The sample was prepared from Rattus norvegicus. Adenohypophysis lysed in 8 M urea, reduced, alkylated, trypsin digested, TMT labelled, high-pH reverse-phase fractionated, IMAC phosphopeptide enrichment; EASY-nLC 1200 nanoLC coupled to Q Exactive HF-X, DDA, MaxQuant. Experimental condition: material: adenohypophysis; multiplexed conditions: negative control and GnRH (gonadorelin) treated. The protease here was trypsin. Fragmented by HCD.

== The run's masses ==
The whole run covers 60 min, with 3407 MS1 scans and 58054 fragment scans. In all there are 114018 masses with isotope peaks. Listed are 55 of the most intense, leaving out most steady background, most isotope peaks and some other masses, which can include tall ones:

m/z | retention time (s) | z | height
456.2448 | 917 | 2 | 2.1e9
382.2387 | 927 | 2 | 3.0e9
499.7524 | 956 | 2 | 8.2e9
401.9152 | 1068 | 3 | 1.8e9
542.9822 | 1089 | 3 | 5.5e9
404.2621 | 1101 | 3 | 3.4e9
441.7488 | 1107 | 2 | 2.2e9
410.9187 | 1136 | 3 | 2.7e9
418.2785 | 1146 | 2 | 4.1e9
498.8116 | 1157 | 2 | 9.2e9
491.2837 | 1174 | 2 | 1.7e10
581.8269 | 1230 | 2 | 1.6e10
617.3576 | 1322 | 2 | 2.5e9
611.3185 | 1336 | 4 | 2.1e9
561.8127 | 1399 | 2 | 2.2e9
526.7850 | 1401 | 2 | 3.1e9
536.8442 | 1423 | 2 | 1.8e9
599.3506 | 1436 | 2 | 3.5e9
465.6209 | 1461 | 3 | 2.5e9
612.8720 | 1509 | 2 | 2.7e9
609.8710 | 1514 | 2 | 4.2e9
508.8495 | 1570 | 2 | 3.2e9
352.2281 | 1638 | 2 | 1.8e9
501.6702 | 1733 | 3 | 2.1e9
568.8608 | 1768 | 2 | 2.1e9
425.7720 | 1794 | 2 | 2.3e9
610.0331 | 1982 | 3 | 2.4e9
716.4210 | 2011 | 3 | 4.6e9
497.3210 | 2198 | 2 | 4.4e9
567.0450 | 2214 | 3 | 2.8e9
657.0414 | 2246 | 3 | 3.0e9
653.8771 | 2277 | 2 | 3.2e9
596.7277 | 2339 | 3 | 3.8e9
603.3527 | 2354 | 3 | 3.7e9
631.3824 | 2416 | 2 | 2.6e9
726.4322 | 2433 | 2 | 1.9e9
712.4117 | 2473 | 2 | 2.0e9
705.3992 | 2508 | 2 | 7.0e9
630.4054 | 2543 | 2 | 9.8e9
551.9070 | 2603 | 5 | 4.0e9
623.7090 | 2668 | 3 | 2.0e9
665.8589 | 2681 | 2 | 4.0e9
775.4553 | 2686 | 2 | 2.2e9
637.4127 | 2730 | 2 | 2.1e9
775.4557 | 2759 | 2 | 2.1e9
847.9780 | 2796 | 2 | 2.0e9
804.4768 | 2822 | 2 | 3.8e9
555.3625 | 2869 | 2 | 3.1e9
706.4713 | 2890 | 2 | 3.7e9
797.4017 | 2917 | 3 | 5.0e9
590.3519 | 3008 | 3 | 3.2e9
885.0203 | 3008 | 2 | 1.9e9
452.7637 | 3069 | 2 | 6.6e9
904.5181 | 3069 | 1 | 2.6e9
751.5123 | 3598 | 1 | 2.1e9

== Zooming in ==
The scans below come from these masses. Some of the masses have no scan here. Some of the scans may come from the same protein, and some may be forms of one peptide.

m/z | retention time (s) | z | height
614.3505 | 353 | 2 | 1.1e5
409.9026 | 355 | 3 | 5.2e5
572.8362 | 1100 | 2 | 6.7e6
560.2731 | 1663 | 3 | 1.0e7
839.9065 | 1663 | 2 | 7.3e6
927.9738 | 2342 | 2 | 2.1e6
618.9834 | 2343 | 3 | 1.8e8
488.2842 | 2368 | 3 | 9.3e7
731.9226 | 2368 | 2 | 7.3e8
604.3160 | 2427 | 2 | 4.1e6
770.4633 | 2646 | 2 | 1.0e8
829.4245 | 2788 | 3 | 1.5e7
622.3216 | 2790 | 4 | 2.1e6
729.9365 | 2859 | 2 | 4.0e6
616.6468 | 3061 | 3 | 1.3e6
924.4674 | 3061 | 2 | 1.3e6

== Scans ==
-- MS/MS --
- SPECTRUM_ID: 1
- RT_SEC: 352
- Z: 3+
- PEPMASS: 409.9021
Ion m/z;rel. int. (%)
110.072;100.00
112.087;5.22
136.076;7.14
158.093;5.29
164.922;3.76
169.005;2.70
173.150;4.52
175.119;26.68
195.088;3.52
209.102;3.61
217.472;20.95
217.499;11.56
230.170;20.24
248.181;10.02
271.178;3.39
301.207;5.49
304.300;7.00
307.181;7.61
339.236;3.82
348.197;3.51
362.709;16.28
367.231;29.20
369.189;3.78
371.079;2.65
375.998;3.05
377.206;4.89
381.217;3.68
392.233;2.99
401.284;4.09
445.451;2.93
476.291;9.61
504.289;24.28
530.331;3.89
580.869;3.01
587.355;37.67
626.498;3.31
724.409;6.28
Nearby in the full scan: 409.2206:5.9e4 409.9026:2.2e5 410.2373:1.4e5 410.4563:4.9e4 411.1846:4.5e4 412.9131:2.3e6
Best match: [TMT6plex]-HHHGELLR - almost certain, 99%
Source protein: Nicotinamide-nucleotide adenylyltransferase (Nmnat3, F7F588)
Marked peaks: 110.072 [Imm-H]; 112.087 [Imm-R-NH3]; 158.093 [y1-NH3]; 175.119 [y1]; 195.088 [internal HG]; 230.170 [tag ion]; 271.178 [y2-NH3]; 339.236 [a1]; 362.709 [y6(2+)]; 367.231 [b1]; 401.284 [y3]; 476.291 [a2]; 504.289 [b2]; 530.331 [y4]; 587.355 [y5]; 724.409 [y6]

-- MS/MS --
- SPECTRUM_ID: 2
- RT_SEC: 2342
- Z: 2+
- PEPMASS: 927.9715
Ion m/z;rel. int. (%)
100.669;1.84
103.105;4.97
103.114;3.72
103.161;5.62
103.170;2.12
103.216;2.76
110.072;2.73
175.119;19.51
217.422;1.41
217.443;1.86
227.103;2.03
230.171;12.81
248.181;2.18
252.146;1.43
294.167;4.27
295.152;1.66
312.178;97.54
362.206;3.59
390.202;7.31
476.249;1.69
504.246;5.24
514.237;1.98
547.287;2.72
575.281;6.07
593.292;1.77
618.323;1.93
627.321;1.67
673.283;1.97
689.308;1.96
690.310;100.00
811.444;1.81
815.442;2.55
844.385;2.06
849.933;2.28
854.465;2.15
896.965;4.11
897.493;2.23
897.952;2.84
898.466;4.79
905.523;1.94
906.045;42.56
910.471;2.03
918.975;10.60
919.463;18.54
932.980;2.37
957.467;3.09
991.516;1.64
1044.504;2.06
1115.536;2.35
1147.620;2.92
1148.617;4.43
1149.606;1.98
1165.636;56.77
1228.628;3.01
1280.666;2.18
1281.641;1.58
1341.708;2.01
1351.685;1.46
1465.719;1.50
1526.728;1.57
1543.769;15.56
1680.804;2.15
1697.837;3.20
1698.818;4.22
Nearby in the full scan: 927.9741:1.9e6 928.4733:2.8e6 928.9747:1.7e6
Best match: [TMT6plex]-C[Carbamidomethyl]NADPGLSALLSDHR - almost certain, 99%
Source protein: Hemopexin (Hpx, P20059)
Marked peaks: 110.072 [Imm-H]; 175.119 [y1]; 230.171 [tag ion]; 294.167 [y2-H2O]; 295.152 [y2-NH3]; 312.178 [y2]; 362.206 [a1]; 390.202 [b1]; 476.249 [a2]; 504.246 [b2]; 514.237 [y4]; 547.287 [a3]; 575.281 [b3]; 627.321 [y5]; 673.283 [b4-NH3]; 690.310 [b4]; 811.444 [y7]; 844.385 [b6]; 898.466 [y8]; 918.975 [precursor-H2O(2+)]; 919.463 [precursor-NH3(2+)]; 957.467 [b7]; 1044.504 [b8]; 1115.536 [b9]; 1147.620 [y11-H2O]; 1148.617 [y11-NH3]; 1165.636 [y11]; 1228.628 [b10]; 1280.666 [y12]; 1341.708 [b11]; 1526.728 [b13-NH3]; 1543.769 [b13]

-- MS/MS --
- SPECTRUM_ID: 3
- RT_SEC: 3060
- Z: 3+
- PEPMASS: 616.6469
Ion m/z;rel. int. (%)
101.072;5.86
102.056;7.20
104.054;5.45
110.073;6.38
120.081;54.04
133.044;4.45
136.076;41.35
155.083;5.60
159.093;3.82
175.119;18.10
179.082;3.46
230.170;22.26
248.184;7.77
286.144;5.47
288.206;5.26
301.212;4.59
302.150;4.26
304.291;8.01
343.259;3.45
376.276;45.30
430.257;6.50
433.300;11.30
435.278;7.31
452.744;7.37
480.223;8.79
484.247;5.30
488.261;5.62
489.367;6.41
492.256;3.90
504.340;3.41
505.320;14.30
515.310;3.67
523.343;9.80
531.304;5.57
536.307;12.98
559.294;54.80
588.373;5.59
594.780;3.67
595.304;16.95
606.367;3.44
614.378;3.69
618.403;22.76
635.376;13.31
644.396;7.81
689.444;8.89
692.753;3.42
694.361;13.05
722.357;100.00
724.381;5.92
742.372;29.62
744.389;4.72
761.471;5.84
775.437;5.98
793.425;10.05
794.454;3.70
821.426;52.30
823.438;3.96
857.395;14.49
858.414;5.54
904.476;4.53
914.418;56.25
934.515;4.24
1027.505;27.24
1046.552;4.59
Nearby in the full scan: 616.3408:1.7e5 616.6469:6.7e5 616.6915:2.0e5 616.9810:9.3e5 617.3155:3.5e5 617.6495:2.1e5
Best match: [TMT6plex]-AEEYVLGDFC[Carbamidomethyl]FLR - almost certain, 99%
Source protein: FAT atypical cadherin 1 (Fat1, A0A8I6AQL3)
Marked peaks: 102.056 [Imm-E]; 120.081 [Imm-F]; 133.044 [Imm-C(cam)]; 136.076 [Imm-Y]; 175.119 [y1]; 230.170 [tag ion]; 288.206 [y2]; 301.212 [b1]; 435.278 [y3]; 531.304 [a3]; 559.294 [b3]; 595.304 [y4]; 694.361 [a4]; 722.357 [b4]; 742.372 [y5]; 821.426 [b5]; 857.395 [y6]; 914.418 [y7]; 934.515 [b6]; 1027.505 [y8]

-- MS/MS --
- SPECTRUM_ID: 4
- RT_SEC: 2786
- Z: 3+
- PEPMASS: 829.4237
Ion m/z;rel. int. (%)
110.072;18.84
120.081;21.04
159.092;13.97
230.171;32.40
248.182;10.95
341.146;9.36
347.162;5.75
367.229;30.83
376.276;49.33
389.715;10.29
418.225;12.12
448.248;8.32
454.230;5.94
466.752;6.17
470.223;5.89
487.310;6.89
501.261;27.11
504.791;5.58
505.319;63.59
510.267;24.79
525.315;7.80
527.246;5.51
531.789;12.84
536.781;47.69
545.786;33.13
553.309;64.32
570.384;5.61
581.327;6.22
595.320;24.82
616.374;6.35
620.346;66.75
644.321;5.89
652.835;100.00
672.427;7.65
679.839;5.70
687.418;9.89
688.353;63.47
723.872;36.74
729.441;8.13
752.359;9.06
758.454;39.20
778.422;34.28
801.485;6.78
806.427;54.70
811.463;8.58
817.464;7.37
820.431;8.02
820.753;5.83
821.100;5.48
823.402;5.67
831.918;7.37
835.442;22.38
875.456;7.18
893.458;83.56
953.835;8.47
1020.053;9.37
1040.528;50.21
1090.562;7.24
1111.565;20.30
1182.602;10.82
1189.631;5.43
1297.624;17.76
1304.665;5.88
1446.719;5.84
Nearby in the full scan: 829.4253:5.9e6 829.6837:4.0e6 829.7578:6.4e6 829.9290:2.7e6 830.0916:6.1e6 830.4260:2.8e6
Best match: [TMT6plex]-HWPQGPSAVDAAFSWDEK[TMT6plex] - almost certain, 99%
Source protein: Hemopexin (Hpx, P20059)
Marked peaks: 110.072 [Imm-H]; 120.081 [Imm-F]; 159.092 [Imm-W]; 230.171 [tag ion]; 367.229 [b1]; 376.276 [y1]; 389.715 [b4(2+)]; 418.225 [b5(2+)]; 466.752 [b6(2+)]; 470.223 [internal PSAVD]; 487.310 [y2-H2O]; 501.261 [b7-H2O(2+)]; 505.319 [y2]; 510.267 [b7(2+)]; 525.315 [a2]; 536.781 [b8-H2O(2+)]; 545.786 [b8(2+)]; 553.309 [b2]; 595.320 [b9(2+)]; 620.346 [y3]; 644.321 [b10-NH3(2+)]; 652.835 [b10(2+)]; 679.839 [b11-NH3(2+)]; 688.353 [b11(2+)]; 723.872 [b12(2+)]; 778.422 [b4]; 806.427 [y4]; 831.918 [b14-H2O(2+)]; 835.442 [b5]; 875.456 [y5-H2O]; 893.458 [y5]; 1040.528 [y6]; 1090.562 [b8]; 1111.565 [y7]; 1182.602 [y8]; 1189.631 [b9]; 1297.624 [y9]; 1304.665 [b10]

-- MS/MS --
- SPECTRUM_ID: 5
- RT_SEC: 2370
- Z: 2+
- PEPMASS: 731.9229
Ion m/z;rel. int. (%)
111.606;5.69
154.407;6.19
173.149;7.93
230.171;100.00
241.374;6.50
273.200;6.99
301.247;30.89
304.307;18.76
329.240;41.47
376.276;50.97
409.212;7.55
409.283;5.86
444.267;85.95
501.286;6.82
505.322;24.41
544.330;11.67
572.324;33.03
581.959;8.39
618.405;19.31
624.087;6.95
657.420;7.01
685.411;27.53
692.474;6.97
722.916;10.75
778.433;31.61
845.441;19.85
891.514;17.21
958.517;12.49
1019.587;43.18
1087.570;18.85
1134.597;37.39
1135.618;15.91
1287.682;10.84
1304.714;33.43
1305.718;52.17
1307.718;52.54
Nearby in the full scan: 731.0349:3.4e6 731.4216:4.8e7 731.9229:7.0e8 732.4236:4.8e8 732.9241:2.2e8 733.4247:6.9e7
Best match: [TMT6plex]-VDGALC[Carbamidomethyl]LEK[TMT6plex] - almost certain, 99%
Source protein: Hemopexin (Hpx, P20059)
Marked peaks: 230.171 [tag ion]; 301.247 [a1]; 329.240 [b1]; 376.276 [y1]; 444.267 [b2]; 501.286 [b3]; 505.322 [y2]; 544.330 [a4]; 572.324 [b4]; 618.405 [y3]; 685.411 [b5]; 722.916 [precursor-H2O(2+)]; 778.433 [y4]; 845.441 [b6]; 891.514 [y5]; 958.517 [b7]; 1019.587 [y7]; 1087.570 [b8]; 1134.597 [y8]

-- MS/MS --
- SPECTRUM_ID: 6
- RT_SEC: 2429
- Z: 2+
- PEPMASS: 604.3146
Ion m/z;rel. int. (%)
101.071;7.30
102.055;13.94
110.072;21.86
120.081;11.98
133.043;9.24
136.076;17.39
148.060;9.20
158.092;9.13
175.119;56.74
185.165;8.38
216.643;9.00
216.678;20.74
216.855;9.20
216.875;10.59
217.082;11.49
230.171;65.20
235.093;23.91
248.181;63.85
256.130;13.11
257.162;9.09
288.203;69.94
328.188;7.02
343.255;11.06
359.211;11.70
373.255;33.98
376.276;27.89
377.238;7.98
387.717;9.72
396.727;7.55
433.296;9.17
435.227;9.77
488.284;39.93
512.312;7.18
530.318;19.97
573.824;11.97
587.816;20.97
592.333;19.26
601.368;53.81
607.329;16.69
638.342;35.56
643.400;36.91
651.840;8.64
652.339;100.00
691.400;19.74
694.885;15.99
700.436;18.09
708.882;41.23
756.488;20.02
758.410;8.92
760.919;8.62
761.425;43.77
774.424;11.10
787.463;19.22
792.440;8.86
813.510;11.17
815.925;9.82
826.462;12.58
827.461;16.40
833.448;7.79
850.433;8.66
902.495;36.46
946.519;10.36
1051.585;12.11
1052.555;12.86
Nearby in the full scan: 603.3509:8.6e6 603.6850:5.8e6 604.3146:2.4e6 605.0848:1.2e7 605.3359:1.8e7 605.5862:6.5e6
Best match: [TMT6plex]-VNSILGC[Carbamidomethyl]SQ[Deamidated] - highly likely, 85%; something else - less likely, 15%
Source protein: Hemopexin (Hpx, P20059)
Marked peaks: 133.043 [Imm-C(cam)]; 148.060 [y1]; 217.082 [y2-H2O]; 230.171 [tag ion]; 235.093 [y2]; 512.312 [b3-H2O]; 530.318 [b3]; 643.400 [b4]; 756.488 [b5]; 813.510 [b6]

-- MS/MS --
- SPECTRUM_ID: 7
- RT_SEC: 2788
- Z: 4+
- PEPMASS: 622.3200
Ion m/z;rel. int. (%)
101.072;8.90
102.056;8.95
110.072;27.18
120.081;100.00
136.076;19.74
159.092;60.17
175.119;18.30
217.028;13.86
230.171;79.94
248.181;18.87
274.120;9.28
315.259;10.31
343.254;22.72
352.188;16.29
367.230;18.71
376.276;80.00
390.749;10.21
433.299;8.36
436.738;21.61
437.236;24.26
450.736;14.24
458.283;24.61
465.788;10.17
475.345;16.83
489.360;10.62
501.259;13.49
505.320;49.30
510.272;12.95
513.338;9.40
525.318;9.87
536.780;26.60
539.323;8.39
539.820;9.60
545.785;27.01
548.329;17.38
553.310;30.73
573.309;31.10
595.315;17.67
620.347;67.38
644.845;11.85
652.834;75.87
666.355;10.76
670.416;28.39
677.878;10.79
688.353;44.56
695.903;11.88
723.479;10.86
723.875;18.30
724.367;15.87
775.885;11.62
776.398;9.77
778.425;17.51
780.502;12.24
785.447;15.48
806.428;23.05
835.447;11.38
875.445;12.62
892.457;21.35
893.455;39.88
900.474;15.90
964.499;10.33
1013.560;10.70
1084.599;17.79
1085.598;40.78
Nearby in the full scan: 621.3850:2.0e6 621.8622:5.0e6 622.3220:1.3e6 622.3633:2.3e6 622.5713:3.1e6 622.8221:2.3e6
The same neutral mass as scan 4, in a different charge state and at about the same time. The peaks in common include scan 4's b10(2+), b11(2+), b12(2+), y1, y2, y3, y4 and y5.
Best match: [TMT6plex]-HWPQGPSAVDAAFSWDEK[TMT6plex] - almost certain, 99%
Source protein: Hemopexin (Hpx, P20059)
Marked peaks: 101.072 [Imm-Q]; 102.056 [Imm-E]; 110.072 [Imm-H]; 120.081 [Imm-F]; 159.092 [Imm-W]; 230.171 [tag ion]; 274.120 [internal SW]; 367.230 [b1]; 376.276 [y1]; 501.259 [b7-H2O(2+)]; 505.320 [y2]; 510.272 [b7(2+)]; 525.318 [a2]; 536.780 [b8-H2O(2+)]; 545.785 [b8(2+)]; 553.310 [b2]; 595.315 [b9(2+)]; 620.347 [y3]; 652.834 [b10(2+)]; 688.353 [b11(2+)]; 723.875 [b12(2+)]; 778.425 [b4]; 806.428 [y4]; 835.447 [b5]; 875.445 [y5-H2O]; 893.455 [y5]

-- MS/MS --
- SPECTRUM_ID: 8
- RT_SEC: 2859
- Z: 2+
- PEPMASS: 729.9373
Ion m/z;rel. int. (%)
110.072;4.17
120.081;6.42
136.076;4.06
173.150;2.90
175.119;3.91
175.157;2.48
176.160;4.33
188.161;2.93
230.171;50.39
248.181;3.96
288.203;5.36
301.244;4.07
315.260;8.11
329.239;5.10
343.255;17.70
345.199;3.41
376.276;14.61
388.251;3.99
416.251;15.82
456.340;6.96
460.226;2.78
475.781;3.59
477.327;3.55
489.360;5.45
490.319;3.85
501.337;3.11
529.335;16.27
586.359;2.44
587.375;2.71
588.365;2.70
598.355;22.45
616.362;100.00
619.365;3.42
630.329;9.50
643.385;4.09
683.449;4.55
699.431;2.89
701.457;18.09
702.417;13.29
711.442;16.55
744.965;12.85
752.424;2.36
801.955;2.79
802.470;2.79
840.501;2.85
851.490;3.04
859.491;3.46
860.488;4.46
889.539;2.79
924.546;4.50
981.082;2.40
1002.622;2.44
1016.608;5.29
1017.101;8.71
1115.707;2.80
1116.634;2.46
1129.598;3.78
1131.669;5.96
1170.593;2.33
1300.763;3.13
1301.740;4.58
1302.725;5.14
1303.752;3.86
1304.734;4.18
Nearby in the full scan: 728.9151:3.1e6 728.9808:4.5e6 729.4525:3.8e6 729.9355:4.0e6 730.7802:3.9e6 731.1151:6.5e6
Best match: [TMT6plex]-LFESLYTK[TMT6plex] - highly likely, 90%
Source protein: RNA binding motif protein 27 (Rbm27, A0ABK0L4J7)
Marked peaks: 120.081 [Imm-F]; 136.076 [Imm-Y]; 230.171 [tag ion]; 315.260 [a1]; 343.255 [b1]; 376.276 [y1]; 477.327 [y2]; 490.319 [b2]; 619.365 [b3]; 840.501 [y5]; 1116.634 [y7]

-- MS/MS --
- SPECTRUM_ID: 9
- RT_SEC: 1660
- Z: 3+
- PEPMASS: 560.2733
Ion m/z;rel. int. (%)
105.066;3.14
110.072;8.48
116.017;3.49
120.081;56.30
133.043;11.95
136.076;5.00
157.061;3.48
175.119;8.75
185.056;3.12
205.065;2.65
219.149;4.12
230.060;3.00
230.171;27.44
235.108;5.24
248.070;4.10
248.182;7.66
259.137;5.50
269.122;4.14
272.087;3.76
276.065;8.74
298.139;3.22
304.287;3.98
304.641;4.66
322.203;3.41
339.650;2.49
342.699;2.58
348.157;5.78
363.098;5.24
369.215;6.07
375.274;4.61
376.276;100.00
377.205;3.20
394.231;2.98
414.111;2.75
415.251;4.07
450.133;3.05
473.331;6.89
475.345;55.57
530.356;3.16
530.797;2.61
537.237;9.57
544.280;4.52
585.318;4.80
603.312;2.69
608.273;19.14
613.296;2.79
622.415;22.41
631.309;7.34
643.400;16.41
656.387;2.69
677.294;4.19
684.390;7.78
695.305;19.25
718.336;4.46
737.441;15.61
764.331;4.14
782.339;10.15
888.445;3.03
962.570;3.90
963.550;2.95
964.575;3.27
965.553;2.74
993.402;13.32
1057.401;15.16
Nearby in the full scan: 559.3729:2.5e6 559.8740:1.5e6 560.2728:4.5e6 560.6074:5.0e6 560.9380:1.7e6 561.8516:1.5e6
Best match: [TMT6plex]-M[Oxidation]C[Carbamidomethyl]ASSC[Carbamidomethyl]DFVK[TMT6plex] - almost certain, 99%
Source protein: Lymphocyte antigen 6H (Ly6h, F1LNW6)
Marked peaks: 120.081 [Imm-F]; 133.043 [Imm-C(cam)]; 230.060 [internal SC[Carbamidomethyl]-H2O]; 230.171 [tag ion]; 248.070 [internal SC[Carbamidomethyl]]; 276.065 [internal C[Carbamidomethyl]D]; 363.098 [internal SC[Carbamidomethyl]D]; 376.276 [y1]; 377.205 [b1]; 450.133 [internal SSC[Carbamidomethyl]D]; 475.345 [y2]; 537.237 [b2]; 608.273 [b3]; 622.415 [y3]; 631.309 [b4-CH4SO]; 677.294 [b4-H2O]; 695.305 [b4]; 718.336 [b5-CH4SO]; 737.441 [y4]; 764.331 [b5-H2O]; 782.339 [b5]; 993.402 [b7-CH4SO]; 1057.401 [b7]

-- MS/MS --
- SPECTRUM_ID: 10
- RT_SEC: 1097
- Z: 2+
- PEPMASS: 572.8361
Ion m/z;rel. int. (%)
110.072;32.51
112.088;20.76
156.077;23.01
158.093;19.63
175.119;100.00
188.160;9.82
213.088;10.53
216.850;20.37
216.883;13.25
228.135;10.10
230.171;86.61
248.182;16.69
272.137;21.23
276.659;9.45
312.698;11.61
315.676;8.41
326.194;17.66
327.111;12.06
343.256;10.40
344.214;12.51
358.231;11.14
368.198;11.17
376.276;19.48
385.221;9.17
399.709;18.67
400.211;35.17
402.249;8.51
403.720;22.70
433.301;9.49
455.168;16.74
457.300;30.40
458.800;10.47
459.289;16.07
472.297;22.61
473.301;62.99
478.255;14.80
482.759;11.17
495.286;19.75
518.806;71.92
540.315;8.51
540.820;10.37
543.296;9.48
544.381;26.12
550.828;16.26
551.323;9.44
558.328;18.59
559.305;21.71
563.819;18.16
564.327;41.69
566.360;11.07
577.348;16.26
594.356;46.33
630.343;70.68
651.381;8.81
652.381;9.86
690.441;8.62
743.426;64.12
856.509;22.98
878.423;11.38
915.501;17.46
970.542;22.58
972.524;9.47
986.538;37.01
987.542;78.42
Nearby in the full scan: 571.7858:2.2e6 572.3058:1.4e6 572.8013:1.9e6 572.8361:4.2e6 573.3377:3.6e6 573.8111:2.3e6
Best match: [TMT6plex]-GGNTAILNR - almost certain, 99%
Source protein: FAT atypical cadherin 1 (Fat1, A0A8I6AQL3)
Marked peaks: 112.088 [Imm-R-NH3]; 158.093 [y1-NH3]; 175.119 [y1]; 230.171 [tag ion]; 272.137 [y2-NH3]; 344.214 [b2]; 385.221 [y3-NH3]; 402.249 [y3]; 559.305 [b4]; 564.327 [precursor-NH3(2+)]; 630.343 [b5]; 743.426 [b6]; 856.509 [b7]; 970.542 [b8]

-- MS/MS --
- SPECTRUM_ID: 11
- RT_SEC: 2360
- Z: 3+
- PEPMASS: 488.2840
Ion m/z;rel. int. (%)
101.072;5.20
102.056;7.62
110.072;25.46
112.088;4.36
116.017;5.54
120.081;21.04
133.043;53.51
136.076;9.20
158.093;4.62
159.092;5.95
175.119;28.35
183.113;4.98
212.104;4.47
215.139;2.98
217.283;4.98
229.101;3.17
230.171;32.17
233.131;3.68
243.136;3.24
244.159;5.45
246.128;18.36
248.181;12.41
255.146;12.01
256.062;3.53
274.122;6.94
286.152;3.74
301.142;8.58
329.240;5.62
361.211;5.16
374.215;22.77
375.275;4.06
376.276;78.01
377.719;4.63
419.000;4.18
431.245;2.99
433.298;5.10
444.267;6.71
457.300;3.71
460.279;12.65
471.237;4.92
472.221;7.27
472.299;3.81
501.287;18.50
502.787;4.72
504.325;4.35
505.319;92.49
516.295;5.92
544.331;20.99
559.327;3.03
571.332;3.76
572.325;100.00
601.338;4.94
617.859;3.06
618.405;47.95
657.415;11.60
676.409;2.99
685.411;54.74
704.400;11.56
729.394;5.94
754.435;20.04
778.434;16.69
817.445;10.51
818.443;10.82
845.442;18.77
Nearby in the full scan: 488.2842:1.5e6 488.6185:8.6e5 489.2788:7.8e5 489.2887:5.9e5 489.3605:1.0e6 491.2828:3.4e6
Same neutral mass as scan 5, at another charge and at about the same time. Shared peaks include scan 5's b3, b4, b5, b6, y1, y2, y3 and y4.
Best match: [TMT6plex]-VDGALC[Carbamidomethyl]LEK[TMT6plex] - almost certain, 99%
Source protein: Hemopexin (Hpx, P20059)
Marked peaks: 102.056 [Imm-E]; 133.043 [Imm-C(cam)]; 215.139 [internal LE-CO]; 230.171 [tag ion]; 243.136 [internal LE]; 244.159 [y2-H2O(2+)]; 246.128 [internal LC[Carbamidomethyl]-CO]; 274.122 [internal LC[Carbamidomethyl]]; 329.240 [b1]; 376.276 [y1]; 444.267 [b2]; 501.287 [b3]; 505.319 [y2]; 544.331 [a4]; 572.325 [b4]; 618.405 [y3]; 657.415 [a5]; 685.411 [b5]; 778.434 [y4]; 817.445 [a6]; 818.443 [a6 isotope]; 845.442 [b6]

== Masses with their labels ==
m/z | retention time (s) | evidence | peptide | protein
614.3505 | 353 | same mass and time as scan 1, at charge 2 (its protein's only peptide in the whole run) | [TMT6plex]-HHHGELLR | Nmnat3 (rests on one peptide)
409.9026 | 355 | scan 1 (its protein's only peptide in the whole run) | [TMT6plex]-HHHGELLR | Nmnat3 (rests on one peptide)
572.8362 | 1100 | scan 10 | [TMT6plex]-GGNTAILNR | Fat1
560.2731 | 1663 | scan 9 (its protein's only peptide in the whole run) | [TMT6plex]-M[Oxidation]C[Carbamidomethyl]ASSC[Carbamidomethyl]DFVK[TMT6plex] | Ly6h (rests on one peptide)
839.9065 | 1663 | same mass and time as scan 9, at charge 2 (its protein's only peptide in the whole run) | [TMT6plex]-M[Oxidation]C[Carbamidomethyl]ASSC[Carbamidomethyl]DFVK[TMT6plex] | Ly6h (rests on one peptide)
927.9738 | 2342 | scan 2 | [TMT6plex]-C[Carbamidomethyl]NADPGLSALLSDHR | Hpx
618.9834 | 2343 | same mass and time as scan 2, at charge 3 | [TMT6plex]-C[Carbamidomethyl]NADPGLSALLSDHR | Hpx
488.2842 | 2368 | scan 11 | [TMT6plex]-VDGALC[Carbamidomethyl]LEK[TMT6plex] | Hpx
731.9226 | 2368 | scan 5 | [TMT6plex]-VDGALC[Carbamidomethyl]LEK[TMT6plex] | Hpx
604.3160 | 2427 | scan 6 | [TMT6plex]-VNSILGC[Carbamidomethyl]SQ[Deamidated] | Hpx
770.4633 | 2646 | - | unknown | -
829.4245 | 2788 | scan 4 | [TMT6plex]-HWPQGPSAVDAAFSWDEK[TMT6plex] | Hpx
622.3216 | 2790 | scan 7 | [TMT6plex]-HWPQGPSAVDAAFSWDEK[TMT6plex] | Hpx
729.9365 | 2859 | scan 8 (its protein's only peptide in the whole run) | [TMT6plex]-LFESLYTK[TMT6plex] | Rbm27 (rests on one peptide)
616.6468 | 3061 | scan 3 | [TMT6plex]-AEEYVLGDFC[Carbamidomethyl]FLR | Fat1
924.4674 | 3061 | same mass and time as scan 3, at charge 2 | [TMT6plex]-AEEYVLGDFC[Carbamidomethyl]FLR | Fat1

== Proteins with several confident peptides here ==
- Scans 2, 4, 5, 6, 7 and 11: 4 peptides of Hemopexin (Hpx, P20059). These scans cover residues 255-269, 298-315, 401-409 and 452-460 of its 460 residues.
- Scans 3 and 10: 2 peptides of FAT atypical cadherin 1 (Fat1, A0A8I6AQL3). These scans cover residues 86-98 and 103-111 of its 4644 residues.